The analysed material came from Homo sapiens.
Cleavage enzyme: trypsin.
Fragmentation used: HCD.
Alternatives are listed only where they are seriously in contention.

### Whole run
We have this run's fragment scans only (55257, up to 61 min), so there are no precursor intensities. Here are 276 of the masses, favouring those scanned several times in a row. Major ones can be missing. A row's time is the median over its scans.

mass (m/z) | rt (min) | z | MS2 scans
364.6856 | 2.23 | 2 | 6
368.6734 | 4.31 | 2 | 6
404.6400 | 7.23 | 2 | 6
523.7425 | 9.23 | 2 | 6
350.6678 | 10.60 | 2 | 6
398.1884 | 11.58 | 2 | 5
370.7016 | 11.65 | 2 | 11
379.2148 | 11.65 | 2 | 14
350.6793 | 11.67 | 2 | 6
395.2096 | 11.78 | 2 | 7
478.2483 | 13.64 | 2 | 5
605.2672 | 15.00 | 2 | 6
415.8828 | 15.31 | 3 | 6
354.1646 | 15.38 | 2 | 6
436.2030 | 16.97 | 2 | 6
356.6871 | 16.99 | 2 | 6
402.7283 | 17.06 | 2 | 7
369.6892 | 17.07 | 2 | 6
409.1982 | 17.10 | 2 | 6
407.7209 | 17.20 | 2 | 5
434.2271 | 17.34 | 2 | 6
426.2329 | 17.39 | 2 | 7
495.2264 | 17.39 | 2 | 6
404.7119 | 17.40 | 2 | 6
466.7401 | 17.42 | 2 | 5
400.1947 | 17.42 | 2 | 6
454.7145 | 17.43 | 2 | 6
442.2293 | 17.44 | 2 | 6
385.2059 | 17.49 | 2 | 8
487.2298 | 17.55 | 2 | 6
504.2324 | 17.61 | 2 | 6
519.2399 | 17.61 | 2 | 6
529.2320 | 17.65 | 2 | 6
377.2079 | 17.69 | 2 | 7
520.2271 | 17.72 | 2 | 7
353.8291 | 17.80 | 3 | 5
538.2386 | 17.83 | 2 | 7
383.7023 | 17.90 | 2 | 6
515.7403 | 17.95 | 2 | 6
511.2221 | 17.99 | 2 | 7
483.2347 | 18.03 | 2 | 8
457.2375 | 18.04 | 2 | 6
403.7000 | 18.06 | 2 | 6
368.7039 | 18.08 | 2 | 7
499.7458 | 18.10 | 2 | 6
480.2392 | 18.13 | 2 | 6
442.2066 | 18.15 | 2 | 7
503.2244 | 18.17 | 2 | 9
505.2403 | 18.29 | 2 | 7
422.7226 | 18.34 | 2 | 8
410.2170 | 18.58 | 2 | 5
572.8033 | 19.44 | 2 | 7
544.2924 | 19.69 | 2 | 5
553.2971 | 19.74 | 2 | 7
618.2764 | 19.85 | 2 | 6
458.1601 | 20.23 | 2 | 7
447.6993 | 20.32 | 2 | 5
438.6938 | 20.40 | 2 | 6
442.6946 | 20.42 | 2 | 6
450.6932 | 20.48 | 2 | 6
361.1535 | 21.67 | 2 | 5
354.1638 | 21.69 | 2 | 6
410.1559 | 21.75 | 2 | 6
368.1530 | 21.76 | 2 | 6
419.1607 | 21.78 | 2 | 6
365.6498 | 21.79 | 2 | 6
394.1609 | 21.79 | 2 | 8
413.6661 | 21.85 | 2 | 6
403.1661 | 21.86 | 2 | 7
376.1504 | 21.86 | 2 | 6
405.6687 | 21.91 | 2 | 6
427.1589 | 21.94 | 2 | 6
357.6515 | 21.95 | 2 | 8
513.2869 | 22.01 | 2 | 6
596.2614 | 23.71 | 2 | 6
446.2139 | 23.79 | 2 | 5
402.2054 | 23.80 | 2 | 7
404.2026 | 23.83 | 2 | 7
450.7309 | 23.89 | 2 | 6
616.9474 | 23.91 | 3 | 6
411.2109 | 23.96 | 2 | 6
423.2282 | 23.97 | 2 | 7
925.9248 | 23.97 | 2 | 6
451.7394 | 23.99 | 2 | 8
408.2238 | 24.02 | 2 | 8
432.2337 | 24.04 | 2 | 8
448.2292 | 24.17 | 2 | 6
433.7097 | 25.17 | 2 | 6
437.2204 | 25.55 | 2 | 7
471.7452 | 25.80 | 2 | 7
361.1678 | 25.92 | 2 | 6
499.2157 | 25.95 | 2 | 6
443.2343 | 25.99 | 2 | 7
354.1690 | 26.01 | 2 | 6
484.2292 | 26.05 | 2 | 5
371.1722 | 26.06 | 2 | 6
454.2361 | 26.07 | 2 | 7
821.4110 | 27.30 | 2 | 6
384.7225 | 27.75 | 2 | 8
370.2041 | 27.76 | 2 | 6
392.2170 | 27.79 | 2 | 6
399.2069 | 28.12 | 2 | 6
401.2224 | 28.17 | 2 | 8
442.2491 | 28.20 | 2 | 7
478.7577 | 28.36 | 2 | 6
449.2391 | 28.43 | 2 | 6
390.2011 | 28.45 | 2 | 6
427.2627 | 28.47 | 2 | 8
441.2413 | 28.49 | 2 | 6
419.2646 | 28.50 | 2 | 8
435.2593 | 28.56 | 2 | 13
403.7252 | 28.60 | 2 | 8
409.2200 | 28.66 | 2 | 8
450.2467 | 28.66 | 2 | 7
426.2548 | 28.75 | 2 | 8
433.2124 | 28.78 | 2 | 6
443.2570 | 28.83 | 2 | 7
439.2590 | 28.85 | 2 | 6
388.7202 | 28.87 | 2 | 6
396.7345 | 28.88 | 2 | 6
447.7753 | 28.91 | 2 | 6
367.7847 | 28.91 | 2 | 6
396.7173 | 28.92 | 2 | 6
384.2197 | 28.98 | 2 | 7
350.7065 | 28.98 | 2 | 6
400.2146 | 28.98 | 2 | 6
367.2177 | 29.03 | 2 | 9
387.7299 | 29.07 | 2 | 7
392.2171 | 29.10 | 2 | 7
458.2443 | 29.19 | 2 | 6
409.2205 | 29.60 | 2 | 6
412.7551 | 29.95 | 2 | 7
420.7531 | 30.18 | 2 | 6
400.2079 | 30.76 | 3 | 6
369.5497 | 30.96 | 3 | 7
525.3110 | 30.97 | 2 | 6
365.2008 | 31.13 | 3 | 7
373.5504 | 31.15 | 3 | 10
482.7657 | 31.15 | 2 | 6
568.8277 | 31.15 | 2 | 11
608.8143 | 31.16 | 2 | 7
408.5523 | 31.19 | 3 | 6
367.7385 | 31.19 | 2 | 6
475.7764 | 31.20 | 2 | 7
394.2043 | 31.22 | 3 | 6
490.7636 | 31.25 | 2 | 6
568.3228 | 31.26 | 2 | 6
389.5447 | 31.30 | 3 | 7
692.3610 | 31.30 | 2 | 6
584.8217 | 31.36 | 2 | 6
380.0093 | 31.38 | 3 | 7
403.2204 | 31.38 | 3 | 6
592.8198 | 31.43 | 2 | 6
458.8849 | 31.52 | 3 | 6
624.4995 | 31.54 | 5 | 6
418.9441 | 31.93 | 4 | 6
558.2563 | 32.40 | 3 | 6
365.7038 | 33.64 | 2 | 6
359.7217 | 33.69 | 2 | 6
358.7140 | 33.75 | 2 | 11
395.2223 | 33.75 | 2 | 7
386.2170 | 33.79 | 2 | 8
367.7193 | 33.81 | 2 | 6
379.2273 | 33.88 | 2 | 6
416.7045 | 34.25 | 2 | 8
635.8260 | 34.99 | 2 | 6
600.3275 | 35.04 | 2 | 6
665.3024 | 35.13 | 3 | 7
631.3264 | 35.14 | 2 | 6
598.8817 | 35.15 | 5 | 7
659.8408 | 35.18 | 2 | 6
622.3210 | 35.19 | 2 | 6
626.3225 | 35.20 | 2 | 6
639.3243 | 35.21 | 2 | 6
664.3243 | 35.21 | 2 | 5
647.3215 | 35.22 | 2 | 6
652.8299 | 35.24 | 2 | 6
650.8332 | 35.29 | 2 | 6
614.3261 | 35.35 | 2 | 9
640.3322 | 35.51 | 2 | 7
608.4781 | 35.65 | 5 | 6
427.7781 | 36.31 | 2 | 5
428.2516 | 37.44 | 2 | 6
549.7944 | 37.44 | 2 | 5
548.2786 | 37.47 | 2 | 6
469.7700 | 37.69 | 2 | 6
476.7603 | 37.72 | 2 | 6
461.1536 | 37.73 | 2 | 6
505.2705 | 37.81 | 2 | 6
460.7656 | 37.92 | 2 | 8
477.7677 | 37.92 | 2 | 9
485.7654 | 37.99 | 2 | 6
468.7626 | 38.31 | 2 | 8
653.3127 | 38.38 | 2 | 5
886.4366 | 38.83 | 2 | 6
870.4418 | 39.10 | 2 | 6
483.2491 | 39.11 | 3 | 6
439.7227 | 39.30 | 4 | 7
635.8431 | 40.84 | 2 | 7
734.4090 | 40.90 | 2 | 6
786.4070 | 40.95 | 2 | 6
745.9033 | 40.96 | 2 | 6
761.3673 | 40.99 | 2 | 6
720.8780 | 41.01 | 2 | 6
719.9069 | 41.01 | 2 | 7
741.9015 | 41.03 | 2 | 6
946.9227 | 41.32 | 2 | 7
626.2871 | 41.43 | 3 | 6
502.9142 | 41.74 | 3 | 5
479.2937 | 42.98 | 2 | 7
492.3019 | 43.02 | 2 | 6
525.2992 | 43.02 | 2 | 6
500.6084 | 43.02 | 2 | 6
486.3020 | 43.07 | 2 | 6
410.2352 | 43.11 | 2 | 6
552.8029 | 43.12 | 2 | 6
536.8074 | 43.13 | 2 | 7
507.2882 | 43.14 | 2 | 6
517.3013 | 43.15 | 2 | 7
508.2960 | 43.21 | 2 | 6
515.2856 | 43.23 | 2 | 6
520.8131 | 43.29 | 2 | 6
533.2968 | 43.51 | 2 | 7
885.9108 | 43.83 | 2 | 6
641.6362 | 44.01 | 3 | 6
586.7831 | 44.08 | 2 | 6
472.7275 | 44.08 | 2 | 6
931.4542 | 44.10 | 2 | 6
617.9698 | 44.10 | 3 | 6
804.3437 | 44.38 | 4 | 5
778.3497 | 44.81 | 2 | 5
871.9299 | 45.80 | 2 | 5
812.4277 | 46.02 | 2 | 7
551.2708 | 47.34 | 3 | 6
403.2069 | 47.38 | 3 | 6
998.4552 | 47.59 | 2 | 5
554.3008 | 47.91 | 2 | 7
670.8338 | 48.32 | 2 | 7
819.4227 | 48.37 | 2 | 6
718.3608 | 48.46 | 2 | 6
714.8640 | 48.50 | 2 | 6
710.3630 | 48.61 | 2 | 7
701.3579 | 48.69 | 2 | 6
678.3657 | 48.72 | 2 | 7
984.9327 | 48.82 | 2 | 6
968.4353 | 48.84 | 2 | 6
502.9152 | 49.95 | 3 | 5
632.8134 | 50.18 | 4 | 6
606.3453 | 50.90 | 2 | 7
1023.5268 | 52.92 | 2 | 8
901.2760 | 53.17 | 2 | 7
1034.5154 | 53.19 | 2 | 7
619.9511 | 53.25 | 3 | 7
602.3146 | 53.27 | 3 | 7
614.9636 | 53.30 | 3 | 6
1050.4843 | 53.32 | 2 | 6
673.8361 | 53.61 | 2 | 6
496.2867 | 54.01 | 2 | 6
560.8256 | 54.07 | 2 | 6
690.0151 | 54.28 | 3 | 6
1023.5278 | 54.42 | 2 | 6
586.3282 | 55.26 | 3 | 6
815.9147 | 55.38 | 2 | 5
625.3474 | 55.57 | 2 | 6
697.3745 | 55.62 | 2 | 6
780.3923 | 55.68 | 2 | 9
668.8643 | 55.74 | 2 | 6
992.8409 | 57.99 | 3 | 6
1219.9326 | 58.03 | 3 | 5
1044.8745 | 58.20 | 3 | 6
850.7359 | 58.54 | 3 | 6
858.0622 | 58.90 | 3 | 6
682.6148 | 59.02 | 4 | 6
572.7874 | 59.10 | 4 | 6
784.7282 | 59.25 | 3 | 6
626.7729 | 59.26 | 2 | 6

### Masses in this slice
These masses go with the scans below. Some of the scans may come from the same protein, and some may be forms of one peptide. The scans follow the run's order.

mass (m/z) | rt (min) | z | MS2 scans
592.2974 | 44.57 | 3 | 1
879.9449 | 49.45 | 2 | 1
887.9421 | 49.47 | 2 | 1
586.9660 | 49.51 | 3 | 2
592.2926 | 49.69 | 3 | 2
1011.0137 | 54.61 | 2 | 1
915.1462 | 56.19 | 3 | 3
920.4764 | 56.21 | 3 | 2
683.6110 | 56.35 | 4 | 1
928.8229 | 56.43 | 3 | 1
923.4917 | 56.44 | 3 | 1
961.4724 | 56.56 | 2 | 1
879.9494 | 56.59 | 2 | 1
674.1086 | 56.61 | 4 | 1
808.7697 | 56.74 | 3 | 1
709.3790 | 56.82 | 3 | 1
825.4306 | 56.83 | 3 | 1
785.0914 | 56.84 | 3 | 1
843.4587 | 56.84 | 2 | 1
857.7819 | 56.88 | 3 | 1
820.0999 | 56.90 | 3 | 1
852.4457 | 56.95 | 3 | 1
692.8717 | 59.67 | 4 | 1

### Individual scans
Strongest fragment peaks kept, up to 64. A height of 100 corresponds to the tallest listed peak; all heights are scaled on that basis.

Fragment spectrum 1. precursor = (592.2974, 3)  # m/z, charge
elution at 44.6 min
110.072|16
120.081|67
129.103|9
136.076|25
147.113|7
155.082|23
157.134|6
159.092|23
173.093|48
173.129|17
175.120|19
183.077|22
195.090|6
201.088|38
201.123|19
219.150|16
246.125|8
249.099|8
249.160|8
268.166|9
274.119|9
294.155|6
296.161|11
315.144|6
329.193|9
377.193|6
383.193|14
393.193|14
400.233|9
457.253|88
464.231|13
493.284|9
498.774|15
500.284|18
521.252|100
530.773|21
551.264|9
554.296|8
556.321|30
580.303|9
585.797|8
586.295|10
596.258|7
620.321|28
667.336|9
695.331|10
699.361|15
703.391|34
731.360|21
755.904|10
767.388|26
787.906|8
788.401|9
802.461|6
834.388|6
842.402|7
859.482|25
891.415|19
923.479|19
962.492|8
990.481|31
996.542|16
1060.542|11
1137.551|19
Putative peptide: EALSWQHGVFVGAAM[Oxidation]R
Certainty: firm
Protein: Phosphoenolpyruvate carboxykinase, cytosolic [GTP] (PCK1, P35558)
Fragment ions: 110.072 imm(H); 120.081 imm(F); 159.092 imm(W); 173.093 a2; 173.129 int LS-CO; 175.120 y1; 183.077 b2-H2O; 195.090 int HG; 201.088 b2; 201.123 int LS; 246.125 int SW-CO; 274.119 int SW; 294.155 int HGV; 296.161 b3-H2O; 315.144 int WQ; 329.193 y3-CH4SO; 383.193 b4-H2O; 393.193 y3; 400.233 y4-CH4SO; 457.253 y5-CH4SO; 464.231 y4; 498.774 y10-CH4SO^2+; 521.252 y5; 530.773 y10^2+; 556.321 y6-CH4SO; 586.295 p-H2O^3+; 620.321 y6; 699.361 y13-CH4SO^2+; 703.391 y7-CH4SO; 731.360 y13^2+; 755.904 y14-CH4SO^2+; 767.388 y7; 787.906 y14^2+; 788.401 y14^2+ isotope; 802.461 y8-CH4SO; 834.388 b7-H2O; 859.482 y9-CH4SO; 891.415 b8-H2O; 923.479 y9; 990.481 b9-H2O; 996.542 y10-CH4SO; 1060.542 y10; 1137.551 b10-H2O

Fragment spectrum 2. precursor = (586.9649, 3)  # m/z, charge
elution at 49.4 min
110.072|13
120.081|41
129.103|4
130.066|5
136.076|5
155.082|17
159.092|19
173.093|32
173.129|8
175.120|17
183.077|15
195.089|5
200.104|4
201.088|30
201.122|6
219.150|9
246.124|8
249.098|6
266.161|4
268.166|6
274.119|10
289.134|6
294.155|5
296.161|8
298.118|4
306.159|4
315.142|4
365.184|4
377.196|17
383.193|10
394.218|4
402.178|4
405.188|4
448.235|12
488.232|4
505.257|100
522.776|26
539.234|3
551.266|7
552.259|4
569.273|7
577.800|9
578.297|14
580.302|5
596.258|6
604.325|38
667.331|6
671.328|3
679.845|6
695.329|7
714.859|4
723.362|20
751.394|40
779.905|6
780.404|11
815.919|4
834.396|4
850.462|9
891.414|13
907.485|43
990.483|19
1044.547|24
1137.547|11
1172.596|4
Relative to scan 1, the neutral mass is about 16.00 Da lighter. The peaks in common include that scan's b2 and y1. Moved by the same mass: that scan's y3 to 377.196, y4 to 448.235, y5 to 505.257, y6 to 604.325, y7 to 751.394.
Putative peptide: EALSWQHGVFVGAAMR
Certainty: firm
Protein: Phosphoenolpyruvate carboxykinase, cytosolic [GTP] (PCK1, P35558)
Fragment ions: 110.072 imm(H); 120.081 imm(F); 159.092 imm(W); 173.093 a2; 173.129 int LS-CO; 175.120 y1; 183.077 b2-H2O; 195.089 int HG; 200.104 int GAA; 201.088 b2; 201.122 int LS; 246.124 int SW-CO; 274.119 int SW; 289.134 y2-NH3; 294.155 y6-NH3^2+; 296.161 b3-H2O; 306.159 y2; 377.196 y3; 383.193 b4-H2O; 402.178 int SWQ; 448.235 y4; 488.232 y5-NH3; 505.257 y5; 522.776 y10^2+; 539.234 int SWQH; 569.273 b5-H2O; 578.297 y11-NH3^2+; 604.325 y6; 671.328 y12-NH3^2+; 679.845 y12^2+; 723.362 y13^2+; 751.394 y7; 779.905 y14^2+; 780.404 y14^2+ isotope; 834.396 b7-H2O; 850.462 y8; 891.414 b8-H2O; 907.485 y9; 990.483 b9-H2O; 1044.547 y10; 1137.547 b10-H2O; 1172.596 y11

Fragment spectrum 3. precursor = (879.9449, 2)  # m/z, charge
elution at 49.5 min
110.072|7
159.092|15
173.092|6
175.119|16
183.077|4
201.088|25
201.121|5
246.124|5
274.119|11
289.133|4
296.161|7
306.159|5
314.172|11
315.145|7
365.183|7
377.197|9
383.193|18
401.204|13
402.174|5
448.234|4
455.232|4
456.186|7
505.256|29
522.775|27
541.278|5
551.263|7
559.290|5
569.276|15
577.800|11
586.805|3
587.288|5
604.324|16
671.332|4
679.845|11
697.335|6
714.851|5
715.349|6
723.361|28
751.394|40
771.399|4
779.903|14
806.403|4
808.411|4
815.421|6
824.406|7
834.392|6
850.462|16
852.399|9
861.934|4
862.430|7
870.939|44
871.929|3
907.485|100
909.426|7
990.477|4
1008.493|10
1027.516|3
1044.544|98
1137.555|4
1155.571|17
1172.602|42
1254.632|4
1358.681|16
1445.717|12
The same neutral mass as scan 2, at another charge and at about the same time. Recurring here: scan 2's y8, y9, y10, y10^2+, y11, y12^2+, y13^2+ and y14^2+.
Putative peptide: EALSWQHGVFVGAAMR
Certainty: firm
Protein: Phosphoenolpyruvate carboxykinase, cytosolic [GTP] (PCK1, P35558)
Fragment ions: 110.072 imm(H); 159.092 imm(W); 173.092 a2; 175.119 y1; 183.077 b2-H2O; 201.088 b2; 246.124 int SW-CO; 274.119 int SW; 289.133 y2-NH3; 296.161 b3-H2O; 306.159 y2; 314.172 b3; 315.145 int WQ; 377.197 y3; 383.193 b4-H2O; 401.204 b4; 448.234 y4; 505.256 y5; 522.775 y10^2+; 559.290 a5; 569.276 b5-H2O; 586.805 y11^2+; 587.288 b5; 604.324 y6; 671.332 y12-NH3^2+; 679.845 y12^2+; 697.335 b6-H2O; 714.851 y13-NH3^2+; 715.349 b6; 723.361 y13^2+; 751.394 y7; 779.903 y14^2+; 815.421 y15^2+; 824.406 a7; 834.392 b7-H2O; 850.462 y8; 852.399 b7; 870.939 p-H2O^2+; 907.485 y9; 909.426 b8; 990.477 b9-H2O; 1008.493 b9; 1027.516 y10-NH3; 1044.544 y10; 1137.555 b10-H2O; 1155.571 b10; 1172.602 y11; 1254.632 b11; 1358.681 y12; 1445.717 y13

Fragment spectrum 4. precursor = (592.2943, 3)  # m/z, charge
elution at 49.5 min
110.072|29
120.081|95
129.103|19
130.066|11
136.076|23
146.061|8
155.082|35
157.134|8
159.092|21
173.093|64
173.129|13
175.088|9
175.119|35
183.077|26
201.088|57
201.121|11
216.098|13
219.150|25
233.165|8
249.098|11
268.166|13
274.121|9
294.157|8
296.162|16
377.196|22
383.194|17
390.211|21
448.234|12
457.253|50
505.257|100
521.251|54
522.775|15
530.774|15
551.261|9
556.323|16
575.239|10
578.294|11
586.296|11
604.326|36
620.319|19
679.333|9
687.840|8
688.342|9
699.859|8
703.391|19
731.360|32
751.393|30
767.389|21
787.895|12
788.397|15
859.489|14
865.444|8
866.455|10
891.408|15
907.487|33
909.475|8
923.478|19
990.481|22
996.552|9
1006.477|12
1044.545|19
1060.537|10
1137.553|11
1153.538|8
The same precursor as scan 1, but 5 min later. A modification may sit on another residue here, which would move the fragments between the two sites. Shared peaks include that scan's b2, y1, y13^2+ and y14^2+.
Putative peptide: EALSW[Oxidation]QHGVFVGAAMR
Certainty: tentative
Other contenders: EALSWQH[Oxidation]GVFVGAAMR [speculative]; EALSWQHGVFVGAAM[Oxidation]R [speculative]
The doubt is over which residue is modified.
Protein: Phosphoenolpyruvate carboxykinase, cytosolic [GTP] (PCK1, P35558)
Fragment ions under the best match: 110.072 imm(H); 120.081 imm(F); 159.092 imm(W); 173.093 a2; 175.119 y1; 183.077 b2-H2O; 201.088 b2; 274.121 int AAM; 294.157 y6-NH3^2+; 296.162 b3-H2O; 377.196 y3; 383.194 b4-H2O; 448.234 y4; 505.257 y5; 522.775 y10^2+; 578.294 y11-NH3^2+; 586.296 p-H2O^3+; 604.326 y6; 679.333 y12-NH3^2+; 687.840 y12^2+; 688.342 y12^2+ isotope; 731.360 y13^2+; 751.393 y7; 787.895 y14^2+; 788.397 y14^2+ isotope; 907.487 y9; 1006.477 b9-H2O; 1044.545 y10; 1153.538 b10-H2O

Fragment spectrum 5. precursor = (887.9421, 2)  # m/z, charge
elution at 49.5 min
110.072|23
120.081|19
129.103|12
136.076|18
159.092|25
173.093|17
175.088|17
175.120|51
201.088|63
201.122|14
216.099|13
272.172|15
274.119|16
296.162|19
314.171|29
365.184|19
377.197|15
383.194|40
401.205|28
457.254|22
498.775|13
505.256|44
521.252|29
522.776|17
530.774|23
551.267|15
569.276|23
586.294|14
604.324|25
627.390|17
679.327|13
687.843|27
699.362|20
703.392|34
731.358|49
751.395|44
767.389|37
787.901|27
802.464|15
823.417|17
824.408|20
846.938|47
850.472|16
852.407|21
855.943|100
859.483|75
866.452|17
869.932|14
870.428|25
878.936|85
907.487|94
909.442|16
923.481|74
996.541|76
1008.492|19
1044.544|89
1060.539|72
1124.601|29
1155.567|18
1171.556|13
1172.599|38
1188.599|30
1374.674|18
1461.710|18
Putative peptide: EALSW[Oxidation]QHGVFVGAAMR
Certainty: tentative
Other contenders: EALSWQHGVFVGAAM[Oxidation]R [speculative]; EALSWQH[Oxidation]GVFVGAAMR [speculative]
The doubt is over which residue is modified.
Protein: Phosphoenolpyruvate carboxykinase, cytosolic [GTP] (PCK1, P35558)
Fragment ions under the best match: 110.072 imm(H); 120.081 imm(F); 159.092 imm(W); 173.093 a2; 175.120 y1; 201.088 b2; 201.122 int LS; 296.162 b3-H2O; 314.171 b3; 377.197 y3; 383.194 b4-H2O; 401.205 b4; 505.256 y5; 522.776 y10^2+; 604.324 y6; 679.327 y12-NH3^2+; 687.843 y12^2+; 731.358 y13^2+; 751.395 y7; 787.901 y14^2+; 823.417 y15^2+; 878.936 p-H2O^2+; 907.487 y9; 1044.544 y10; 1155.567 y11-NH3; 1171.556 b10; 1172.599 y11; 1374.674 y12; 1461.710 y13

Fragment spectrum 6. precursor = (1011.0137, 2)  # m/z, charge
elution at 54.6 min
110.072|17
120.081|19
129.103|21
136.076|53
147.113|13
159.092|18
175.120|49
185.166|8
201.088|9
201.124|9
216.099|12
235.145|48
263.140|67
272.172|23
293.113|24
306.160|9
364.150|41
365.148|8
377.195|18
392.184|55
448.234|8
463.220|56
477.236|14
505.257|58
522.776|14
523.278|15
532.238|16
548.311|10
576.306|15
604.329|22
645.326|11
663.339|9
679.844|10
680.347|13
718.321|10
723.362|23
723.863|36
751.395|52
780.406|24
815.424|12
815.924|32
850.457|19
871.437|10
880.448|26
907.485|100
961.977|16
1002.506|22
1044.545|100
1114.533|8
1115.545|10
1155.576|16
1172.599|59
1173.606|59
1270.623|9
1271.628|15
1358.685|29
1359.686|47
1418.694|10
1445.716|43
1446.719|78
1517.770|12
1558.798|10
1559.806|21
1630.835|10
Compared with scan 3, the neutral mass is about 262.14 Da heavier. Recurring here: scan 3's y10, y10^2+, y11, y12, y12^2+, y13, y13^2+ and y15^2+. Shifted by that mass: that scan's b2 to 463.220 (b4 here), b3 to 576.306 (b5 here), b4 to 663.339 (b6 here), b7 to 1114.533 (b9 here), b9 to 1270.623 (b11 here).
Putative peptide: VYEALSWQHGVFVGAAMR
Certainty: firm
Protein: Phosphoenolpyruvate carboxykinase, cytosolic [GTP] (PCK1, P35558)
Fragment ions: 110.072 imm(H); 120.081 imm(F); 136.076 imm(Y); 159.092 imm(W); 175.120 y1; 201.088 int EA; 201.124 int LS; 235.145 a2; 263.140 b2; 293.113 int YE; 306.160 y2; 364.150 int YEA; 377.195 y3; 392.184 b3; 448.234 y4; 463.220 b4; 477.236 int YEAL; 505.257 y5; 522.776 y10^2+; 523.278 y10^2+ isotope; 548.311 a5; 576.306 b5; 604.329 y6; 645.326 b6-H2O; 663.339 b6; 679.844 y12^2+; 680.347 y12^2+ isotope; 723.362 y13^2+; 723.863 y13^2+ isotope; 751.395 y7; 815.424 y15^2+; 850.457 y8; 871.437 y16-NH3^2+; 907.485 y9; 1002.506 p-NH3^2+; 1044.545 y10; 1114.533 b9; 1115.545 b9 isotope; 1155.576 y11-NH3; 1172.599 y11; 1173.606 y11 isotope; 1270.623 b11; 1358.685 y12; 1359.686 y12 isotope; 1445.716 y13; 1558.798 y14

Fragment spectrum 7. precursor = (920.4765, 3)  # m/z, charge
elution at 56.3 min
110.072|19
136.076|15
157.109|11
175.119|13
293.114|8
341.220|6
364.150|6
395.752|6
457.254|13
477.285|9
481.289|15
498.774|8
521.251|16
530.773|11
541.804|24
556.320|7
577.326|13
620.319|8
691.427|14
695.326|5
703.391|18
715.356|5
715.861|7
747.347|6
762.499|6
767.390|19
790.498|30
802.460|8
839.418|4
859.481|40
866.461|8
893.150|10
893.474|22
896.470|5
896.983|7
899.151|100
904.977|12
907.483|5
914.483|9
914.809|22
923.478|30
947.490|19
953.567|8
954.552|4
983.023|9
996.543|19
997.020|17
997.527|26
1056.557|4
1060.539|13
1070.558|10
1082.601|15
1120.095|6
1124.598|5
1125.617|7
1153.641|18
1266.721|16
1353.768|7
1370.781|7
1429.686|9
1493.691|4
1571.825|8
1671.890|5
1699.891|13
Against scan 1, the neutral mass is about 984.54 Da heavier. Shared peaks include that scan's y1, y5, y6, y7, y9, y10 and y10^2+.
Putative peptide: RPAGVPLVYEALSW[Dioxidation]QHGVFVGAAM[Oxidation]R
Certainty: good
Protein: Phosphoenolpyruvate carboxykinase, cytosolic [GTP] (PCK1, P35558)
Fragment ions: 110.072 imm(H); 136.076 imm(Y); 157.109 y1-H2O; 175.119 y1; 293.114 int YE; 364.150 int YEA; 395.752 b8^2+; 457.254 y5-CH4SO; 477.285 b9^2+; 481.289 b5; 498.774 y10-CH4SO^2+; 521.251 y5; 530.773 y10^2+; 541.804 b10^2+; 556.320 y6-CH4SO; 577.326 b11^2+; 620.319 y6; 691.427 b7; 695.326 y12-NH3^2+; 703.391 y7-CH4SO; 715.356 y13-CH4SO^2+; 715.861 y13-CH4SO^2+ isotope; 747.347 y13^2+; 762.499 a8; 767.390 y7; 790.498 b8; 802.460 y8-CH4SO; 839.418 y15^2+; 859.481 y9-CH4SO; 866.461 y8; 899.151 p-CH4SO^3+; 914.483 p-H2O^3+; 914.809 p-NH3^3+; 923.478 y9; 947.490 b17^2+; 953.567 b9; 996.543 y10-CH4SO; 997.020 b18^2+; 997.527 b18^2+ isotope; 1060.539 y10; 1070.558 b19^2+; 1082.601 b10; 1120.095 b20^2+; 1124.598 y11-CH4SO; 1153.641 b11; 1266.721 b12; 1353.768 b13; 1493.691 y13; 1571.825 b14; 1671.890 a15; 1699.891 b15

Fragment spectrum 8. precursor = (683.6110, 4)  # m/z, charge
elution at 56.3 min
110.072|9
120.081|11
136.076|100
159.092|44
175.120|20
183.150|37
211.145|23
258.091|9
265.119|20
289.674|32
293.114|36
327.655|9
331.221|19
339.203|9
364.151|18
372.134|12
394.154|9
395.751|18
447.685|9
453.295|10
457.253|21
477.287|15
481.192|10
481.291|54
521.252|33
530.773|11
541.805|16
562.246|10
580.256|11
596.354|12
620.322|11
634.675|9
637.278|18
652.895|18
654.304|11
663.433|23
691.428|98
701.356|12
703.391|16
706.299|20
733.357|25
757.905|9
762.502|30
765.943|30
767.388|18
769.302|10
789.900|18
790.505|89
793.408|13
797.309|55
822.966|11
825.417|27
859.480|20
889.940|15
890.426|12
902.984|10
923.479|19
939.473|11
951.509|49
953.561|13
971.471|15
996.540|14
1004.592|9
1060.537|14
Against scan 7, the neutral mass is about 27.99 Da lighter. The peaks in common include that scan's b10^2+, y1, y5, y6, y7, y9, y10 and y10^2+. Moved by the same mass, divided by the ion's charge: scan 7's y13^2+ to 733.357, y15^2+ to 825.417.
Putative peptide: RPAGVPLVYEALSW[Trp->Kynurenin]QHGVFVGAAM[Oxidation]R
Certainty: good
Protein: Phosphoenolpyruvate carboxykinase, cytosolic [GTP] (PCK1, P35558)
Fragment ions: 110.072 imm(H); 120.081 imm(F); 136.076 imm(Y); 159.092 imm(W); 175.120 y1; 183.150 int PL-CO; 211.145 int PL; 265.119 int YE-CO; 289.674 b6^2+; 293.114 int YE; 364.151 int YEA; 395.751 b8^2+; 453.295 a5; 457.253 y5-CH4SO; 477.287 b9^2+; 481.291 b5; 521.252 y5; 530.773 y10^2+; 541.805 b10^2+; 620.322 y6; 663.433 a7; 691.428 b7; 701.356 y13-CH4SO^2+; 703.391 y7-CH4SO; 733.357 y13^2+; 757.905 y14-CH4SO^2+; 767.388 y7; 789.900 y14^2+; 825.417 y15^2+; 859.480 y9-CH4SO; 889.940 y16^2+; 923.479 y9; 939.473 y17-CH4SO^2+; 953.561 b9; 971.471 y17^2+; 996.540 y10-CH4SO; 1060.537 y10

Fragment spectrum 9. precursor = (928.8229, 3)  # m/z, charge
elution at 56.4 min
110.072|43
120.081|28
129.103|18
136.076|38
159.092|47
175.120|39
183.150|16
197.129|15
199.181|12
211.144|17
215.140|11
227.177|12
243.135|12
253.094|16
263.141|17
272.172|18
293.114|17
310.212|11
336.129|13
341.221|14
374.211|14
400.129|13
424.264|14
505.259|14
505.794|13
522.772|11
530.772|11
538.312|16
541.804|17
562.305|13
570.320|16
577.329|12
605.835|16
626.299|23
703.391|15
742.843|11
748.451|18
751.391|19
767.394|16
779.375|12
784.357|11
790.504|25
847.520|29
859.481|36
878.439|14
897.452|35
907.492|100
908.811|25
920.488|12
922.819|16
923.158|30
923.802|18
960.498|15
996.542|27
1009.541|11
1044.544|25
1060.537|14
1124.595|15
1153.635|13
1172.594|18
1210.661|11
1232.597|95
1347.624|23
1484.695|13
Putative peptide: unassigned

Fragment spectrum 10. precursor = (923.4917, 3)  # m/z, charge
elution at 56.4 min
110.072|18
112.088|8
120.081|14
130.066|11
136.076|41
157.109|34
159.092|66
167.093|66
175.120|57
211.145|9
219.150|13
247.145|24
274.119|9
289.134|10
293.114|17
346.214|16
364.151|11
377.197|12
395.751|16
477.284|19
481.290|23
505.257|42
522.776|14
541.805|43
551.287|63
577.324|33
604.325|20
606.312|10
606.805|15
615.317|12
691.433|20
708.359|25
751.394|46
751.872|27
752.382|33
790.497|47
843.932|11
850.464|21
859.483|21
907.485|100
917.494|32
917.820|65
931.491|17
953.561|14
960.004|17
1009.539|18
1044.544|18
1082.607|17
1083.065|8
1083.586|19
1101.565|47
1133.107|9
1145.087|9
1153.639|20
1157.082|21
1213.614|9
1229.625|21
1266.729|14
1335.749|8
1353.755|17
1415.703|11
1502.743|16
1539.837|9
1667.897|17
Against scan 6, this peptide measures about 747.44 Da heavier. The peaks in common include scan 6's y1, y3, y5, y6, y7, y8 and y9.
Putative peptide: RPAGVPLVYEALSWQH[Carbamidomethyl]GVFVGAAMR
Certainty: good
Protein: Phosphoenolpyruvate carboxykinase, cytosolic [GTP] (PCK1, P35558)
Fragment ions: 110.072 imm(H); 112.088 imm(R-NH3); 120.081 imm(F); 136.076 imm(Y); 157.109 y1-H2O; 159.092 imm(W); 175.120 y1; 211.145 int PL; 219.150 int VF-CO; 247.145 int VF; 274.119 int SW; 289.134 y2-NH3; 293.114 int YE; 346.214 b7^2+; 364.151 int YEA; 377.197 y3; 395.751 b8^2+; 477.284 b9^2+; 481.290 b5; 505.257 y5; 541.805 b10^2+; 551.287 y10^2+; 577.324 b11^2+; 604.325 y6; 606.805 y11-NH3^2+; 615.317 y11^2+; 691.433 b7; 708.359 y12^2+; 751.394 y7; 751.872 y13^2+; 790.497 b8; 843.932 y15^2+; 850.464 y8; 907.485 y9; 917.494 p-H2O^3+; 917.820 p-NH3^3+; 931.491 b16^2+; 953.561 b9; 960.004 b17^2+; 1009.539 b18^2+; 1082.607 b10; 1083.065 b19^2+; 1101.565 y10; 1153.639 b11; 1229.625 y11; 1266.729 b12; 1335.749 b13-H2O; 1353.755 b13; 1415.703 y12; 1502.743 y13; 1539.837 b14; 1667.897 b15

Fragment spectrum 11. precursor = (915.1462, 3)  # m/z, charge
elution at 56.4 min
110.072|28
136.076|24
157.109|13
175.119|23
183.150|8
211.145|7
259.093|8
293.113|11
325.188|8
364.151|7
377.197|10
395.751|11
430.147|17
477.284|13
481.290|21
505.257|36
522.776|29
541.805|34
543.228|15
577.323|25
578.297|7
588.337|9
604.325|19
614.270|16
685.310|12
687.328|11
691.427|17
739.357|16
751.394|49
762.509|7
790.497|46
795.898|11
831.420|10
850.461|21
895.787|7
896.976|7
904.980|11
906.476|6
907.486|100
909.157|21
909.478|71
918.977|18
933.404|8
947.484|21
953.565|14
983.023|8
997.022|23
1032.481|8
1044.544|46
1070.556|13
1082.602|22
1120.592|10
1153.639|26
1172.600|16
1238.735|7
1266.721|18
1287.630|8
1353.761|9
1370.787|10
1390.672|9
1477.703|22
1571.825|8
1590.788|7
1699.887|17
Compared with scan 7, this peptide measures about 15.99 Da lighter. The peaks in common include that scan's b12, b13, b14, b15, b17^2+, b18^2+, b19^2+ and y1. Moved by the same mass: scan 7's y5 to 505.257, y6 to 604.325, y7 to 751.394, y8 to 850.461, y9 to 907.486.
Putative peptide: RPAGVPLVYEALSW[Dioxidation]QHGVFVGAAMR
Certainty: good
Protein: Phosphoenolpyruvate carboxykinase, cytosolic [GTP] (PCK1, P35558)
Fragment ions: 110.072 imm(H); 136.076 imm(Y); 157.109 y1-H2O; 175.119 y1; 183.150 int PL-CO; 211.145 int PL; 293.113 int YE; 325.188 int PAGV; 364.151 int YEA; 377.197 y3; 395.751 b8^2+; 477.284 b9^2+; 481.290 b5; 505.257 y5; 522.776 y10^2+; 541.805 b10^2+; 577.323 b11^2+; 578.297 y11-NH3^2+; 604.325 y6; 687.328 y12-NH3^2+; 691.427 b7; 739.357 y13^2+; 751.394 y7; 790.497 b8; 795.898 y14^2+; 831.420 y15^2+; 850.461 y8; 907.486 y9; 909.478 p-NH3^3+; 918.977 b16^2+; 947.484 b17^2+; 953.565 b9; 997.022 b18^2+; 1044.544 y10; 1070.556 b19^2+; 1082.602 b10; 1153.639 b11; 1172.600 y11; 1238.735 a12; 1266.721 b12; 1353.761 b13; 1390.672 y12; 1477.703 y13; 1571.825 b14; 1590.788 y14; 1699.887 b15

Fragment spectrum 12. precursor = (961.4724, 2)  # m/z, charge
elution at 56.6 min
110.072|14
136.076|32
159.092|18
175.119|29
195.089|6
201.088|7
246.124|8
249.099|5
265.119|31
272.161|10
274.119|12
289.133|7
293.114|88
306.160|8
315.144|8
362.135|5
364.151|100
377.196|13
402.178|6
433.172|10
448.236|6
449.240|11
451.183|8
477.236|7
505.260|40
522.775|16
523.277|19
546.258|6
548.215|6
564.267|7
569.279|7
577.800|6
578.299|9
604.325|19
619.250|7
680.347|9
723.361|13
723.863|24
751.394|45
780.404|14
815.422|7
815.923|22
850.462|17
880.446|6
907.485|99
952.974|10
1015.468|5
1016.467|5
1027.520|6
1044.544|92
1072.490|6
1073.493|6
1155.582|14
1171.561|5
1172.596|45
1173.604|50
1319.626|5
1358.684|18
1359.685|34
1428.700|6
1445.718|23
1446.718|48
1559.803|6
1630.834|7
Against scan 6, the neutral mass is about 99.08 Da lighter. Recurring here: scan 6's y9, y10, y10^2+, y11, y12, y13, y13^2+ and y15^2+. Shifted by that mass: scan 6's b5 to 477.236 (b4 here), b6 to 564.267 (b5 here), b9 to 1015.468 (b8 here), b11 to 1171.561 (b10 here).
Putative peptide: YEALSWQHGVFVGAAMR
Certainty: firm
Protein: Phosphoenolpyruvate carboxykinase, cytosolic [GTP] (PCK1, P35558)
Fragment ions: 110.072 imm(H); 136.076 imm(Y); 159.092 imm(W); 175.119 y1; 195.089 int HG; 201.088 int EA; 246.124 int SW-CO; 265.119 a2; 272.161 int ALS; 274.119 int SW; 289.133 y2-NH3; 293.114 b2; 306.160 y2; 315.144 int WQ; 364.151 b3; 377.196 y3; 402.178 int SWQ; 448.236 y4; 449.240 a4; 477.236 b4; 505.260 y5; 522.775 y10^2+; 523.277 y10^2+ isotope; 546.258 b5-H2O; 564.267 b5; 604.325 y6; 723.361 y13^2+; 751.394 y7; 815.422 y15^2+; 850.462 y8; 907.485 y9; 1015.468 b8; 1016.467 b8 isotope; 1027.520 y10-NH3; 1044.544 y10; 1072.490 b9; 1073.493 b9 isotope; 1155.582 y11-NH3; 1171.561 b10; 1172.596 y11; 1173.604 y11 isotope; 1358.684 y12; 1428.700 y13-NH3; 1445.718 y13

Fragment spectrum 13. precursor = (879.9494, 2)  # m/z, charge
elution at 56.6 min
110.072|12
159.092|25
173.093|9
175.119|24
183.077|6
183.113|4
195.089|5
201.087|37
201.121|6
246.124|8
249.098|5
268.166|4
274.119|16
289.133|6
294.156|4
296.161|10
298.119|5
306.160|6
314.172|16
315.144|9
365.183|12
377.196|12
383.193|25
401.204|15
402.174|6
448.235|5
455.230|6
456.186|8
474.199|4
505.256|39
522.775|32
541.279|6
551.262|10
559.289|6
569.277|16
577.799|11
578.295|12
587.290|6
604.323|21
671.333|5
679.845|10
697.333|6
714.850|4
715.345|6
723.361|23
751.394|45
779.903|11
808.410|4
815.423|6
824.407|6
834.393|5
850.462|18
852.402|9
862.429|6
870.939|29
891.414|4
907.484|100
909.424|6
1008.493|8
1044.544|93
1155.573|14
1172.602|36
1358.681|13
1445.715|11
The same precursor as scan 3, but 7 min later. Recurring here: scan 3's y10^2+, y11, y12, y12^2+, y13, y13^2+, y14^2+ and y15^2+.
Putative peptide: EALSWQHGVFVGAAMR
Certainty: firm
Protein: Phosphoenolpyruvate carboxykinase, cytosolic [GTP] (PCK1, P35558)
Fragment ions: 110.072 imm(H); 159.092 imm(W); 173.093 a2; 175.119 y1; 183.077 b2-H2O; 195.089 int HG; 201.087 b2; 246.124 int SW-CO; 274.119 int SW; 289.133 y2-NH3; 294.156 int HGV; 296.161 b3-H2O; 306.160 y2; 314.172 b3; 315.144 int WQ; 377.196 y3; 383.193 b4-H2O; 401.204 b4; 448.235 y4; 505.256 y5; 522.775 y10^2+; 569.277 b5-H2O; 578.295 y11-NH3^2+; 604.323 y6; 671.333 y12-NH3^2+; 679.845 y12^2+; 697.333 b6-H2O; 714.850 y13-NH3^2+; 715.345 b6; 723.361 y13^2+; 751.394 y7; 779.903 y14^2+; 815.423 y15^2+; 824.407 a7; 834.393 b7-H2O; 850.462 y8; 852.402 b7; 870.939 p-H2O^2+; 891.414 b8-H2O; 907.484 y9; 909.424 b8; 1008.493 b9; 1044.544 y10; 1172.602 y11; 1358.681 y12; 1445.715 y13

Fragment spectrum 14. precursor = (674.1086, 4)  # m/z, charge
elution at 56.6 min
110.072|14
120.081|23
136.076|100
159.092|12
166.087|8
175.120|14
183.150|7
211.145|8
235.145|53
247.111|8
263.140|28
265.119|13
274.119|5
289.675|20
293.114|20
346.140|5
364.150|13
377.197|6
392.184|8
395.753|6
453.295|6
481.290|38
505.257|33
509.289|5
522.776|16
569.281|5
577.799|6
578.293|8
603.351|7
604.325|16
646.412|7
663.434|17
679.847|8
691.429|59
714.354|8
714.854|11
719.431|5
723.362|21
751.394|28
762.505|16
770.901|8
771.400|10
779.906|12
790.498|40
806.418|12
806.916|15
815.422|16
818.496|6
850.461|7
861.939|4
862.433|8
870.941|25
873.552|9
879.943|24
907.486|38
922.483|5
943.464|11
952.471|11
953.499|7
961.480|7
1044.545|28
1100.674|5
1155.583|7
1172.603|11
Putative peptide: none found

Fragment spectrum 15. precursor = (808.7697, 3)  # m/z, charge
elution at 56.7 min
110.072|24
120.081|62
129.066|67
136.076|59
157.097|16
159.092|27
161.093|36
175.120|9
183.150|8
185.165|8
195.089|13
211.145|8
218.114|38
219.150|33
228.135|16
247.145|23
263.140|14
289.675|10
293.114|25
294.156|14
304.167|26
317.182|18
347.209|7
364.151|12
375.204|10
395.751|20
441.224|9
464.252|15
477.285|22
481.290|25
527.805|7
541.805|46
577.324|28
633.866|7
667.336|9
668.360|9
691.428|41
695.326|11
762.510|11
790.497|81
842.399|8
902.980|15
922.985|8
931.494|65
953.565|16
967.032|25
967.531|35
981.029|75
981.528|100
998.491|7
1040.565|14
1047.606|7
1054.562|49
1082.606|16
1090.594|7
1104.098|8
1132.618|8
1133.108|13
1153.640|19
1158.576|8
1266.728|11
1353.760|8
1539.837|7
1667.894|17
Against scan 10, the neutral mass is about 344.17 Da lighter. Recurring here: that scan's b10, b10^2+, b11, b11^2+, b12, b13, b14 and b15. Shifted by that mass: scan 10's y5 to 161.093 (y2 here), y13 to 1158.576 (y11 here).
Putative peptide: RPAGVPLVYEALSWQHGVFVGAA
Certainty: firm
Protein: Phosphoenolpyruvate carboxykinase, cytosolic [GTP] (PCK1, P35558)
Fragment ions: 110.072 imm(H); 120.081 imm(F); 129.066 int AG; 136.076 imm(Y); 157.097 int GV; 159.092 imm(W); 161.093 y2; 183.150 int PL-CO; 195.089 int HG; 211.145 int PL; 218.114 y3; 219.150 int VF-CO; 228.135 int AGV; 247.145 int VF; 263.140 int VY; 289.675 b6^2+; 293.114 int YE; 294.156 int HGV; 304.167 int GVF; 317.182 y4; 364.151 int YEA; 375.204 int FVGA; 395.751 b8^2+; 441.224 int HGVF; 464.252 y5; 477.285 b9^2+; 481.290 b5; 541.805 b10^2+; 577.324 b11^2+; 633.866 b12^2+; 691.428 b7; 790.497 b8; 902.980 b16^2+; 922.985 b17-NH3^2+; 931.494 b17^2+; 953.565 b9; 981.029 b18^2+; 981.528 b18^2+ isotope; 1054.562 b19^2+; 1082.606 b10; 1104.098 b20^2+; 1153.640 b11; 1158.576 y11; 1266.728 b12; 1353.760 b13; 1539.837 b14; 1667.894 b15

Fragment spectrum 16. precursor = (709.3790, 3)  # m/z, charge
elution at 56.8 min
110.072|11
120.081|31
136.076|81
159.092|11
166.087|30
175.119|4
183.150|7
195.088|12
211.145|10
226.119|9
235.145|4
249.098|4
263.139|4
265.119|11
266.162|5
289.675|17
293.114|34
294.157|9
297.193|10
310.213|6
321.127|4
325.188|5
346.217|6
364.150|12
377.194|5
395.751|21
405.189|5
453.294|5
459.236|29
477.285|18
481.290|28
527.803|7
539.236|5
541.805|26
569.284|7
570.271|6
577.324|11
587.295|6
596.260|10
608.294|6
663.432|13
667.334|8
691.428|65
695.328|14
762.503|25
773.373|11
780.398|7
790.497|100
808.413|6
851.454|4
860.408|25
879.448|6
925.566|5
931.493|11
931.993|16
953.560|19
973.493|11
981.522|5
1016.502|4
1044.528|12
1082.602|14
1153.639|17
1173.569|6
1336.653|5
Compared with scan 15, the neutral mass is about 298.17 Da lighter. The peaks in common include that scan's b8^2+, b9, b9^2+, b10, b10^2+, b11, b11^2+ and b17^2+. Moved by the same mass: scan 15's y11 to 860.408 (y7 here).
Putative peptide: RPAGVPLVYEALSWQHGVF
Certainty: firm
Protein: Phosphoenolpyruvate carboxykinase, cytosolic [GTP] (PCK1, P35558)
Fragment ions: 110.072 imm(H); 120.081 imm(F); 136.076 imm(Y); 159.092 imm(W); 166.087 y1; 183.150 int PL-CO; 195.088 int HG; 211.145 int PL; 226.119 int PAG; 235.145 int VY-CO; 263.139 int VY; 265.119 int YE-CO; 289.675 b6^2+; 293.114 int YE; 294.157 int HGV; 310.213 int VPL; 325.188 int PAGV; 346.217 b7^2+; 364.150 int YEA; 395.751 b8^2+; 453.294 a5; 459.236 y4; 477.285 b9^2+; 481.290 b5; 539.236 int SWQH; 541.805 b10^2+; 570.271 y5-NH3; 577.324 b11^2+; 587.295 y5; 663.432 a7; 691.428 b7; 762.503 a8; 773.373 y6; 790.497 b8; 860.408 y7; 925.566 a9; 931.493 b17^2+; 931.993 b17^2+ isotope; 953.560 b9; 973.493 y8; 1044.528 y9; 1082.602 b10; 1153.639 b11; 1173.569 y10

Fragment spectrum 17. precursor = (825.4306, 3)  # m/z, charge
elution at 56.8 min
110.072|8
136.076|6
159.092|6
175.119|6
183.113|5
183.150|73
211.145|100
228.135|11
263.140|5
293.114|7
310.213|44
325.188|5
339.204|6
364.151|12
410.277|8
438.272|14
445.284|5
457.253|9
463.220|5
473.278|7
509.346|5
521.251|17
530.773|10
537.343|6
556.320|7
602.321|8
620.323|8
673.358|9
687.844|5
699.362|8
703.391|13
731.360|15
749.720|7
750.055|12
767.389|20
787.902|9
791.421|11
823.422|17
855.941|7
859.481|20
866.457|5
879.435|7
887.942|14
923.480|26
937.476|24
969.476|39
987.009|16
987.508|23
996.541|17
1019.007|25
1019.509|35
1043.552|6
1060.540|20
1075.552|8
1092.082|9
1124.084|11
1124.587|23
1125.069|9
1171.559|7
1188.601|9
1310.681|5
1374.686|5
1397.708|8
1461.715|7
Compared with scan 1, this peptide measures about 699.40 Da heavier. The peaks in common include that scan's y5, y6, y7, y9, y10, y10^2+, y13^2+ and y14^2+.
Putative peptide: AGVPLVYEALSWQHGVFVGAAM[Oxidation]R
Certainty: firm
Protein: Phosphoenolpyruvate carboxykinase, cytosolic [GTP] (PCK1, P35558)
Fragment ions: 110.072 imm(H); 136.076 imm(Y); 159.092 imm(W); 175.119 y1; 228.135 b3; 310.213 int VPL; 325.188 b4; 364.151 int YEA; 410.277 a5; 438.272 b5; 457.253 y5-CH4SO; 463.220 int VYEA; 473.278 int PLVY; 509.346 a6; 521.251 y5; 530.773 y10^2+; 537.343 b6; 556.320 y6-CH4SO; 602.321 int PLVYE; 620.323 y6; 673.358 int PLVYEA; 687.844 y12^2+; 699.362 y13-CH4SO^2+; 703.391 y7-CH4SO; 731.360 y13^2+; 749.720 y20^3+; 750.055 y20^3+ isotope; 767.389 y7; 787.902 y14^2+; 791.421 y15-CH4SO^2+; 823.422 y15^2+; 855.941 y16-CH4SO^2+; 859.481 y9-CH4SO; 866.457 y8; 879.435 y16-NH3^2+; 887.942 y16^2+; 923.480 y9; 937.476 y17-CH4SO^2+; 969.476 y17^2+; 987.009 y18-CH4SO^2+; 987.508 y18-CH4SO^2+ isotope; 996.541 y10-CH4SO; 1019.007 y18^2+; 1019.509 y18^2+ isotope; 1043.552 y19-CH4SO^2+; 1060.540 y10; 1075.552 y19^2+; 1092.082 y20-CH4SO^2+; 1124.084 y20^2+; 1124.587 y20^2+ isotope; 1188.601 y11; 1310.681 y12-CH4SO; 1374.686 y12; 1397.708 b13-NH3; 1461.715 y13

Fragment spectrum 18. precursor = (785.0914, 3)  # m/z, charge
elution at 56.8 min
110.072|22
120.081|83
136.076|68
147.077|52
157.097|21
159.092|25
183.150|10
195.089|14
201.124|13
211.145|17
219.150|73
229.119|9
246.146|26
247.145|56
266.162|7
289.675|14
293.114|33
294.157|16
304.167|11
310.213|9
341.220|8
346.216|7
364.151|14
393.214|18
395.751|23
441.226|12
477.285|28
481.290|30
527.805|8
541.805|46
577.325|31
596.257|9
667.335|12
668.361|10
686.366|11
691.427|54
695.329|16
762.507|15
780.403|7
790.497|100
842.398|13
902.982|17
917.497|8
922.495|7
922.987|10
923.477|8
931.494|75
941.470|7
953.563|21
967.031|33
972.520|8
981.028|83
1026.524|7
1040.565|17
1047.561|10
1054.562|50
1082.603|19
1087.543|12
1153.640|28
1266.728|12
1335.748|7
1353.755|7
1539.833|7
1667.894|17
Compared with scan 15, this peptide measures about 71.03 Da lighter. The peaks in common include scan 15's b12, b13, b14, b15, b16^2+, b17^2+, b18^2+ and b19^2+. Moved by the same mass: scan 15's y3 to 147.077 (y2 here), y4 to 246.146 (y3 here), y5 to 393.214 (y4 here), y11 to 1087.543 (y10 here).
Putative peptide: RPAGVPLVYEALSWQHGVFVGA
Certainty: firm
Protein: Phosphoenolpyruvate carboxykinase, cytosolic [GTP] (PCK1, P35558)
Fragment ions: 110.072 imm(H); 120.081 imm(F); 136.076 imm(Y); 147.077 y2; 157.097 int GV; 159.092 imm(W); 183.150 int PL-CO; 195.089 int HG; 201.124 int LS; 211.145 int PL; 219.150 int VF-CO; 246.146 y3; 247.145 int VF; 289.675 b6^2+; 293.114 int YE; 294.157 int HGV; 304.167 int GVF; 310.213 int VPL; 346.216 b7^2+; 364.151 int YEA; 393.214 y4; 395.751 b8^2+; 441.226 int HGVF; 477.285 b9^2+; 481.290 b5; 541.805 b10^2+; 577.325 b11^2+; 686.366 y7; 691.427 b7; 762.507 a8; 790.497 b8; 902.982 b16^2+; 922.495 b17-H2O^2+; 922.987 b17-NH3^2+; 931.494 b17^2+; 953.563 b9; 972.520 b18-NH3^2+; 981.028 b18^2+; 1054.562 b19^2+; 1082.603 b10; 1087.543 y10; 1153.640 b11; 1266.728 b12; 1335.748 b13-H2O; 1353.755 b13; 1539.833 b14; 1667.894 b15

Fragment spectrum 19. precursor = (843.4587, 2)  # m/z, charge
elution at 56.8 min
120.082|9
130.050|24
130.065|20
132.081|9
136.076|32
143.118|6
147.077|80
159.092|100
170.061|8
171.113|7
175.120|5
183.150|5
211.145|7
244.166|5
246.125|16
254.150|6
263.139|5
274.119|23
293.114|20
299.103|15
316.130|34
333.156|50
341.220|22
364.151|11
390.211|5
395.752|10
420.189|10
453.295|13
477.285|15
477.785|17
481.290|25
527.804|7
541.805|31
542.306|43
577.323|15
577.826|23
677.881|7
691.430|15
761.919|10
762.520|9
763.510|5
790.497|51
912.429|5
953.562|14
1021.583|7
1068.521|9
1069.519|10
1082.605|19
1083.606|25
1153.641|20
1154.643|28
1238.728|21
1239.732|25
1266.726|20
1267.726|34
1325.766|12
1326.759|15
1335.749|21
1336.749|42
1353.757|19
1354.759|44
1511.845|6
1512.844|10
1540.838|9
Against scan 16, this peptide measures about 440.21 Da lighter. Shared peaks include scan 16's b8, b8^2+, b9, b9^2+, b10, b10^2+, b11 and b11^2+. Moved by the same mass: that scan's y5 to 147.077 (y1 here), y6 to 333.156 (y2 here), y7 to 420.189 (y3 here).
Putative peptide: RPAGVPLVYEALSWQ
Certainty: firm
Protein: Phosphoenolpyruvate carboxykinase, cytosolic [GTP] (PCK1, P35558)
Fragment ions: 130.050 y1-NH3; 136.076 imm(Y); 147.077 y1; 159.092 imm(W); 183.150 int PL-CO; 211.145 int PL; 246.125 int SW-CO; 254.150 int GVP; 263.139 int VY; 274.119 int SW; 293.114 int YE; 316.130 y2-NH3; 333.156 y2; 364.151 int YEA; 395.752 b8^2+; 420.189 y3; 453.295 a5; 477.285 b9^2+; 477.785 b9^2+ isotope; 481.290 b5; 541.805 b10^2+; 577.323 b11^2+; 691.430 b7; 790.497 b8; 953.562 b9; 1082.605 b10; 1083.606 b10 isotope; 1153.641 b11; 1154.643 b11 isotope; 1238.728 a12; 1239.732 a12 isotope; 1266.726 b12; 1325.766 a13; 1326.759 a13 isotope; 1335.749 b13-H2O; 1353.757 b13

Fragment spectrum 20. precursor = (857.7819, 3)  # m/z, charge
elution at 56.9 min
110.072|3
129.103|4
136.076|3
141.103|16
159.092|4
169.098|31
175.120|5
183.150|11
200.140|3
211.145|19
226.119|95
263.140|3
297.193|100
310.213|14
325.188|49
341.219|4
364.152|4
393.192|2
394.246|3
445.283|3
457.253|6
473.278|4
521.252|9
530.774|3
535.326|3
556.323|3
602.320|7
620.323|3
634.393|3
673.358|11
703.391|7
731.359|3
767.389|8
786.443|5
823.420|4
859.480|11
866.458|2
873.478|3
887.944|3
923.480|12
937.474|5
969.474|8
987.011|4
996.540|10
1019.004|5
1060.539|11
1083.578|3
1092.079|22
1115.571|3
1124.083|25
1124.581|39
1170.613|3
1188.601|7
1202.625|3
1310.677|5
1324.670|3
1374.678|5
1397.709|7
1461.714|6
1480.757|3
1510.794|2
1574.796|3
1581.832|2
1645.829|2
Compared with scan 17, this peptide measures about 97.05 Da heavier. The peaks in common include scan 17's y12, y13, y13^2+, y15^2+, y16^2+, y17^2+, y18^2+ and y20^2+. Moved by the same mass: scan 17's b3 to 325.188 (b4 here), b5 to 535.326 (b6 here), b6 to 634.393 (b7 here).
Putative peptide: PAGVPLVYEALSWQHGVFVGAAM[Oxidation]R
Certainty: firm
Protein: Phosphoenolpyruvate carboxykinase, cytosolic [GTP] (PCK1, P35558)
Fragment ions: 110.072 imm(H); 136.076 imm(Y); 141.103 a2; 159.092 imm(W); 169.098 b2; 175.120 y1; 183.150 int PL-CO; 211.145 int PL; 226.119 b3; 263.140 int VY; 297.193 a4; 310.213 int VPL; 325.188 b4; 364.152 int YEA; 393.192 y3; 457.253 y5-CH4SO; 473.278 int PLVY; 521.252 y5; 530.774 y10^2+; 535.326 b6; 556.323 y6-CH4SO; 602.320 int PLVYE; 620.323 y6; 634.393 b7; 673.358 int PLVYEA; 703.391 y7-CH4SO; 731.359 y13^2+; 767.389 y7; 823.420 y15^2+; 859.480 y9-CH4SO; 866.458 y8; 887.944 y16^2+; 923.480 y9; 937.474 y17-CH4SO^2+; 969.474 y17^2+; 987.011 y18-CH4SO^2+; 996.540 y10-CH4SO; 1019.004 y18^2+; 1060.539 y10; 1092.079 y20-CH4SO^2+; 1115.571 y20-NH3^2+; 1124.083 y20^2+; 1124.581 y20^2+ isotope; 1188.601 y11; 1310.677 y12-CH4SO; 1374.678 y12; 1397.709 y13-CH4SO; 1461.714 y13; 1510.794 y14-CH4SO; 1574.796 y14; 1581.832 y15-CH4SO; 1645.829 y15

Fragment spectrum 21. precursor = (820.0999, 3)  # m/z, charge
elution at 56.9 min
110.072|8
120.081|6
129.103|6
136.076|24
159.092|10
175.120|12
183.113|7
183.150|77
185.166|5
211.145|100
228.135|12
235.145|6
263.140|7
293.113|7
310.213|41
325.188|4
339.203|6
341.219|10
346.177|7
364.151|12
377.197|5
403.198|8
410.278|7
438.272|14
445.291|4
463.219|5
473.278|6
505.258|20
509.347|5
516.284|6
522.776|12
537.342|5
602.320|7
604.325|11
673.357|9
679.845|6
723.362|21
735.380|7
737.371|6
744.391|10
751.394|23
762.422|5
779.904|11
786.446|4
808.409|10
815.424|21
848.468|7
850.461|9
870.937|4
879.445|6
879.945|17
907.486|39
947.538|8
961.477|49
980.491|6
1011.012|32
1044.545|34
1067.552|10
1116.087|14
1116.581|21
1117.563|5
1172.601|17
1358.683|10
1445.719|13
Relative to scan 17, the neutral mass is about 15.99 Da lighter. Shared peaks include scan 17's b3, b4, b5, b6 and y1. Moved by the same mass: that scan's y5 to 505.258, y6 to 604.325, y7 to 751.394, y8 to 850.461, y9 to 907.486.
Putative peptide: AGVPLVYEALSWQHGVFVGAAMR
Certainty: firm
Protein: Phosphoenolpyruvate carboxykinase, cytosolic [GTP] (PCK1, P35558)
Fragment ions: 110.072 imm(H); 120.081 imm(F); 136.076 imm(Y); 159.092 imm(W); 175.120 y1; 183.150 int PL-CO; 211.145 int PL; 228.135 b3; 235.145 int VY-CO; 263.140 int VY; 293.113 int YE; 310.213 int VPL; 325.188 b4; 364.151 int YEA; 377.197 y3; 410.278 a5; 438.272 b5; 463.219 int VYEA; 473.278 int PLVY; 505.258 y5; 509.347 a6; 522.776 y10^2+; 537.342 b6; 602.320 int PLVYE; 604.325 y6; 673.357 int PLVYEA; 679.845 y12^2+; 723.362 y13^2+; 744.391 y20^3+; 751.394 y7; 779.904 y14^2+; 815.424 y15^2+; 850.461 y8; 870.937 y16-H2O^2+; 879.945 y16^2+; 907.486 y9; 961.477 y17^2+; 1011.012 y18^2+; 1044.545 y10; 1067.552 y19^2+; 1116.087 y20^2+; 1116.581 y20^2+ isotope; 1172.601 y11; 1358.683 y12; 1445.719 y13

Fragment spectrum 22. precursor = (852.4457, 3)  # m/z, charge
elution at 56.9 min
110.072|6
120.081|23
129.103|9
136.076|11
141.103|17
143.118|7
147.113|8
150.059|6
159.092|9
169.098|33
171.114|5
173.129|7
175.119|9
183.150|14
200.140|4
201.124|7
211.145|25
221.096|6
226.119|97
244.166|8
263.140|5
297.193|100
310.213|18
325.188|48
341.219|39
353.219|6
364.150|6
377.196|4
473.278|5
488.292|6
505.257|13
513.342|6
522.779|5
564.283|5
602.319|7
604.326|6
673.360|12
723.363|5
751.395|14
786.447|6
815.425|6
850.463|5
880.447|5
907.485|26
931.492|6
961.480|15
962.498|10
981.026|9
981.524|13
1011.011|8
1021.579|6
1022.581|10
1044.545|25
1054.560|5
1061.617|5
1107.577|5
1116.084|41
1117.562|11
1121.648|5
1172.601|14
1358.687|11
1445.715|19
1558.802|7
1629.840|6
Relative to scan 20, the neutral mass is about 16.01 Da lighter. Shared peaks include scan 20's b2, b3, b4 and y1. Moved by the same mass: that scan's y6 to 604.326, y7 to 751.395, y8 to 850.463, y9 to 907.485, y10 to 1044.545.
Putative peptide: PAGVPLVYEALSWQHGVFVGAAMR
Certainty: firm
Protein: Phosphoenolpyruvate carboxykinase, cytosolic [GTP] (PCK1, P35558)
Fragment ions: 110.072 imm(H); 120.081 imm(F); 136.076 imm(Y); 141.103 a2; 159.092 imm(W); 169.098 b2; 173.129 int LS-CO; 175.119 y1; 183.150 int PL-CO; 201.124 int LS; 211.145 int PL; 226.119 b3; 263.140 int VY; 297.193 a4; 310.213 int VPL; 325.188 b4; 364.150 int YEA; 377.196 y3; 473.278 int PLVY; 505.257 y5; 522.779 y10^2+; 602.319 int PLVYE; 604.326 y6; 673.360 int PLVYEA; 723.363 y13^2+; 751.395 y7; 815.425 y15^2+; 850.463 y8; 907.485 y9; 961.480 y17^2+; 1011.011 y18^2+; 1044.545 y10; 1054.560 b20^2+; 1116.084 y20^2+; 1172.601 y11; 1358.687 y12; 1445.715 y13; 1558.802 y14; 1629.840 y15

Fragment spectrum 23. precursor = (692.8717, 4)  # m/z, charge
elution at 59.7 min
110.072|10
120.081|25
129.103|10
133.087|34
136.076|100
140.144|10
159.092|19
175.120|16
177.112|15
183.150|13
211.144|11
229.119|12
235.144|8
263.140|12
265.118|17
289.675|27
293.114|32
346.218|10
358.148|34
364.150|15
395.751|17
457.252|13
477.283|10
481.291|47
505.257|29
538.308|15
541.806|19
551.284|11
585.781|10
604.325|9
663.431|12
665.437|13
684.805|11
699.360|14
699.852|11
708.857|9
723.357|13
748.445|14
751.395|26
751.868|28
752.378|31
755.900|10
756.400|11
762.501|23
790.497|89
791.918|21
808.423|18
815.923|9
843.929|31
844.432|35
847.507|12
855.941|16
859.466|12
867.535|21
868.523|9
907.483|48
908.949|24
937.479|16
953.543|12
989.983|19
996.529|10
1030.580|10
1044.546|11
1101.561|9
The same neutral mass as scan 10, in a different charge state, but 3 min later. Shared peaks include that scan's y5, y6, y7, y9, y10, y10^2+, y13^2+ and y15^2+.
Putative peptide: RPAGVPLVYEALSWQH[Carbamidomethyl]GVFVGAAMR
Certainty: fair
Protein: Phosphoenolpyruvate carboxykinase, cytosolic [GTP] (PCK1, P35558), if the peptide is right
Fragment ions: 110.072 imm(H); 120.081 imm(F); 136.076 imm(Y); 159.092 imm(W); 175.120 y1; 183.150 int PL-CO; 211.144 int PL; 235.144 int VY-CO; 263.140 int VY; 265.118 int YE-CO; 289.675 b6^2+; 293.114 int YE; 346.218 b7^2+; 364.150 int YEA; 395.751 b8^2+; 477.283 b9^2+; 481.291 b5; 505.257 y5; 541.806 b10^2+; 551.284 y10^2+; 604.325 y6; 699.852 y12-NH3^2+; 751.395 y7; 751.868 y13^2+; 762.501 a8; 790.497 b8; 808.423 y14^2+; 843.929 y15^2+; 844.432 y15^2+ isotope; 907.483 y9; 953.543 b9; 989.983 y17^2+; 1101.561 y10

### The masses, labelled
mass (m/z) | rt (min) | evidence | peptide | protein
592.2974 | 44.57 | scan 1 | EALSWQHGVFVGAAM[Oxidation]R | PCK1
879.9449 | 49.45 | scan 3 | EALSWQHGVFVGAAMR | PCK1
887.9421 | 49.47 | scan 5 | EALSW[Oxidation]QHGVFVGAAMR (site uncertain) | PCK1
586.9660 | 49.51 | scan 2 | EALSWQHGVFVGAAMR | PCK1
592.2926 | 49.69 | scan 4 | EALSW[Oxidation]QHGVFVGAAMR (site uncertain) | PCK1
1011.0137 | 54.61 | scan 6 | VYEALSWQHGVFVGAAMR | PCK1
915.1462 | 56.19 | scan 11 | RPAGVPLVYEALSW[Dioxidation]QHGVFVGAAMR | PCK1
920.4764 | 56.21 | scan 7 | RPAGVPLVYEALSW[Dioxidation]QHGVFVGAAM[Oxidation]R | PCK1
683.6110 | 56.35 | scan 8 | RPAGVPLVYEALSW[Trp->Kynurenin]QHGVFVGAAM[Oxidation]R | PCK1
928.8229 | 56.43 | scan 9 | unassigned | -
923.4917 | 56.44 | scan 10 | RPAGVPLVYEALSWQH[Carbamidomethyl]GVFVGAAMR | PCK1
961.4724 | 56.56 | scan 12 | YEALSWQHGVFVGAAMR | PCK1
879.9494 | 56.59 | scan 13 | EALSWQHGVFVGAAMR | PCK1
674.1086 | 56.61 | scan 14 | unassigned | -
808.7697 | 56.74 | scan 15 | RPAGVPLVYEALSWQHGVFVGAA | PCK1
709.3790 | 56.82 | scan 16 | RPAGVPLVYEALSWQHGVF | PCK1
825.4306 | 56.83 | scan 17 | AGVPLVYEALSWQHGVFVGAAM[Oxidation]R | PCK1
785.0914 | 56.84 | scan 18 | RPAGVPLVYEALSWQHGVFVGA | PCK1
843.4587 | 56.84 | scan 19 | RPAGVPLVYEALSWQ | PCK1
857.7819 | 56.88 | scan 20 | PAGVPLVYEALSWQHGVFVGAAM[Oxidation]R | PCK1
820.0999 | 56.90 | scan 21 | AGVPLVYEALSWQHGVFVGAAMR | PCK1
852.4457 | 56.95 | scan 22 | PAGVPLVYEALSWQHGVFVGAAMR | PCK1
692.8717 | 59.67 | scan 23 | RPAGVPLVYEALSWQH[Carbamidomethyl]GVFVGAAMR (uncertain) | PCK1, if the peptide is right

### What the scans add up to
- Scans 1, 2, 3, 4, 5, 6, 7, 8, 10, 11, 12, 13, 15, 16, 17, 18, 19, 20, 21 and 22: 10 peptides of Phosphoenolpyruvate carboxykinase, cytosolic [GTP] (PCK1, P35558). These scans cover residues 437-461 of its 622 residues. Scan 23 may belong here too.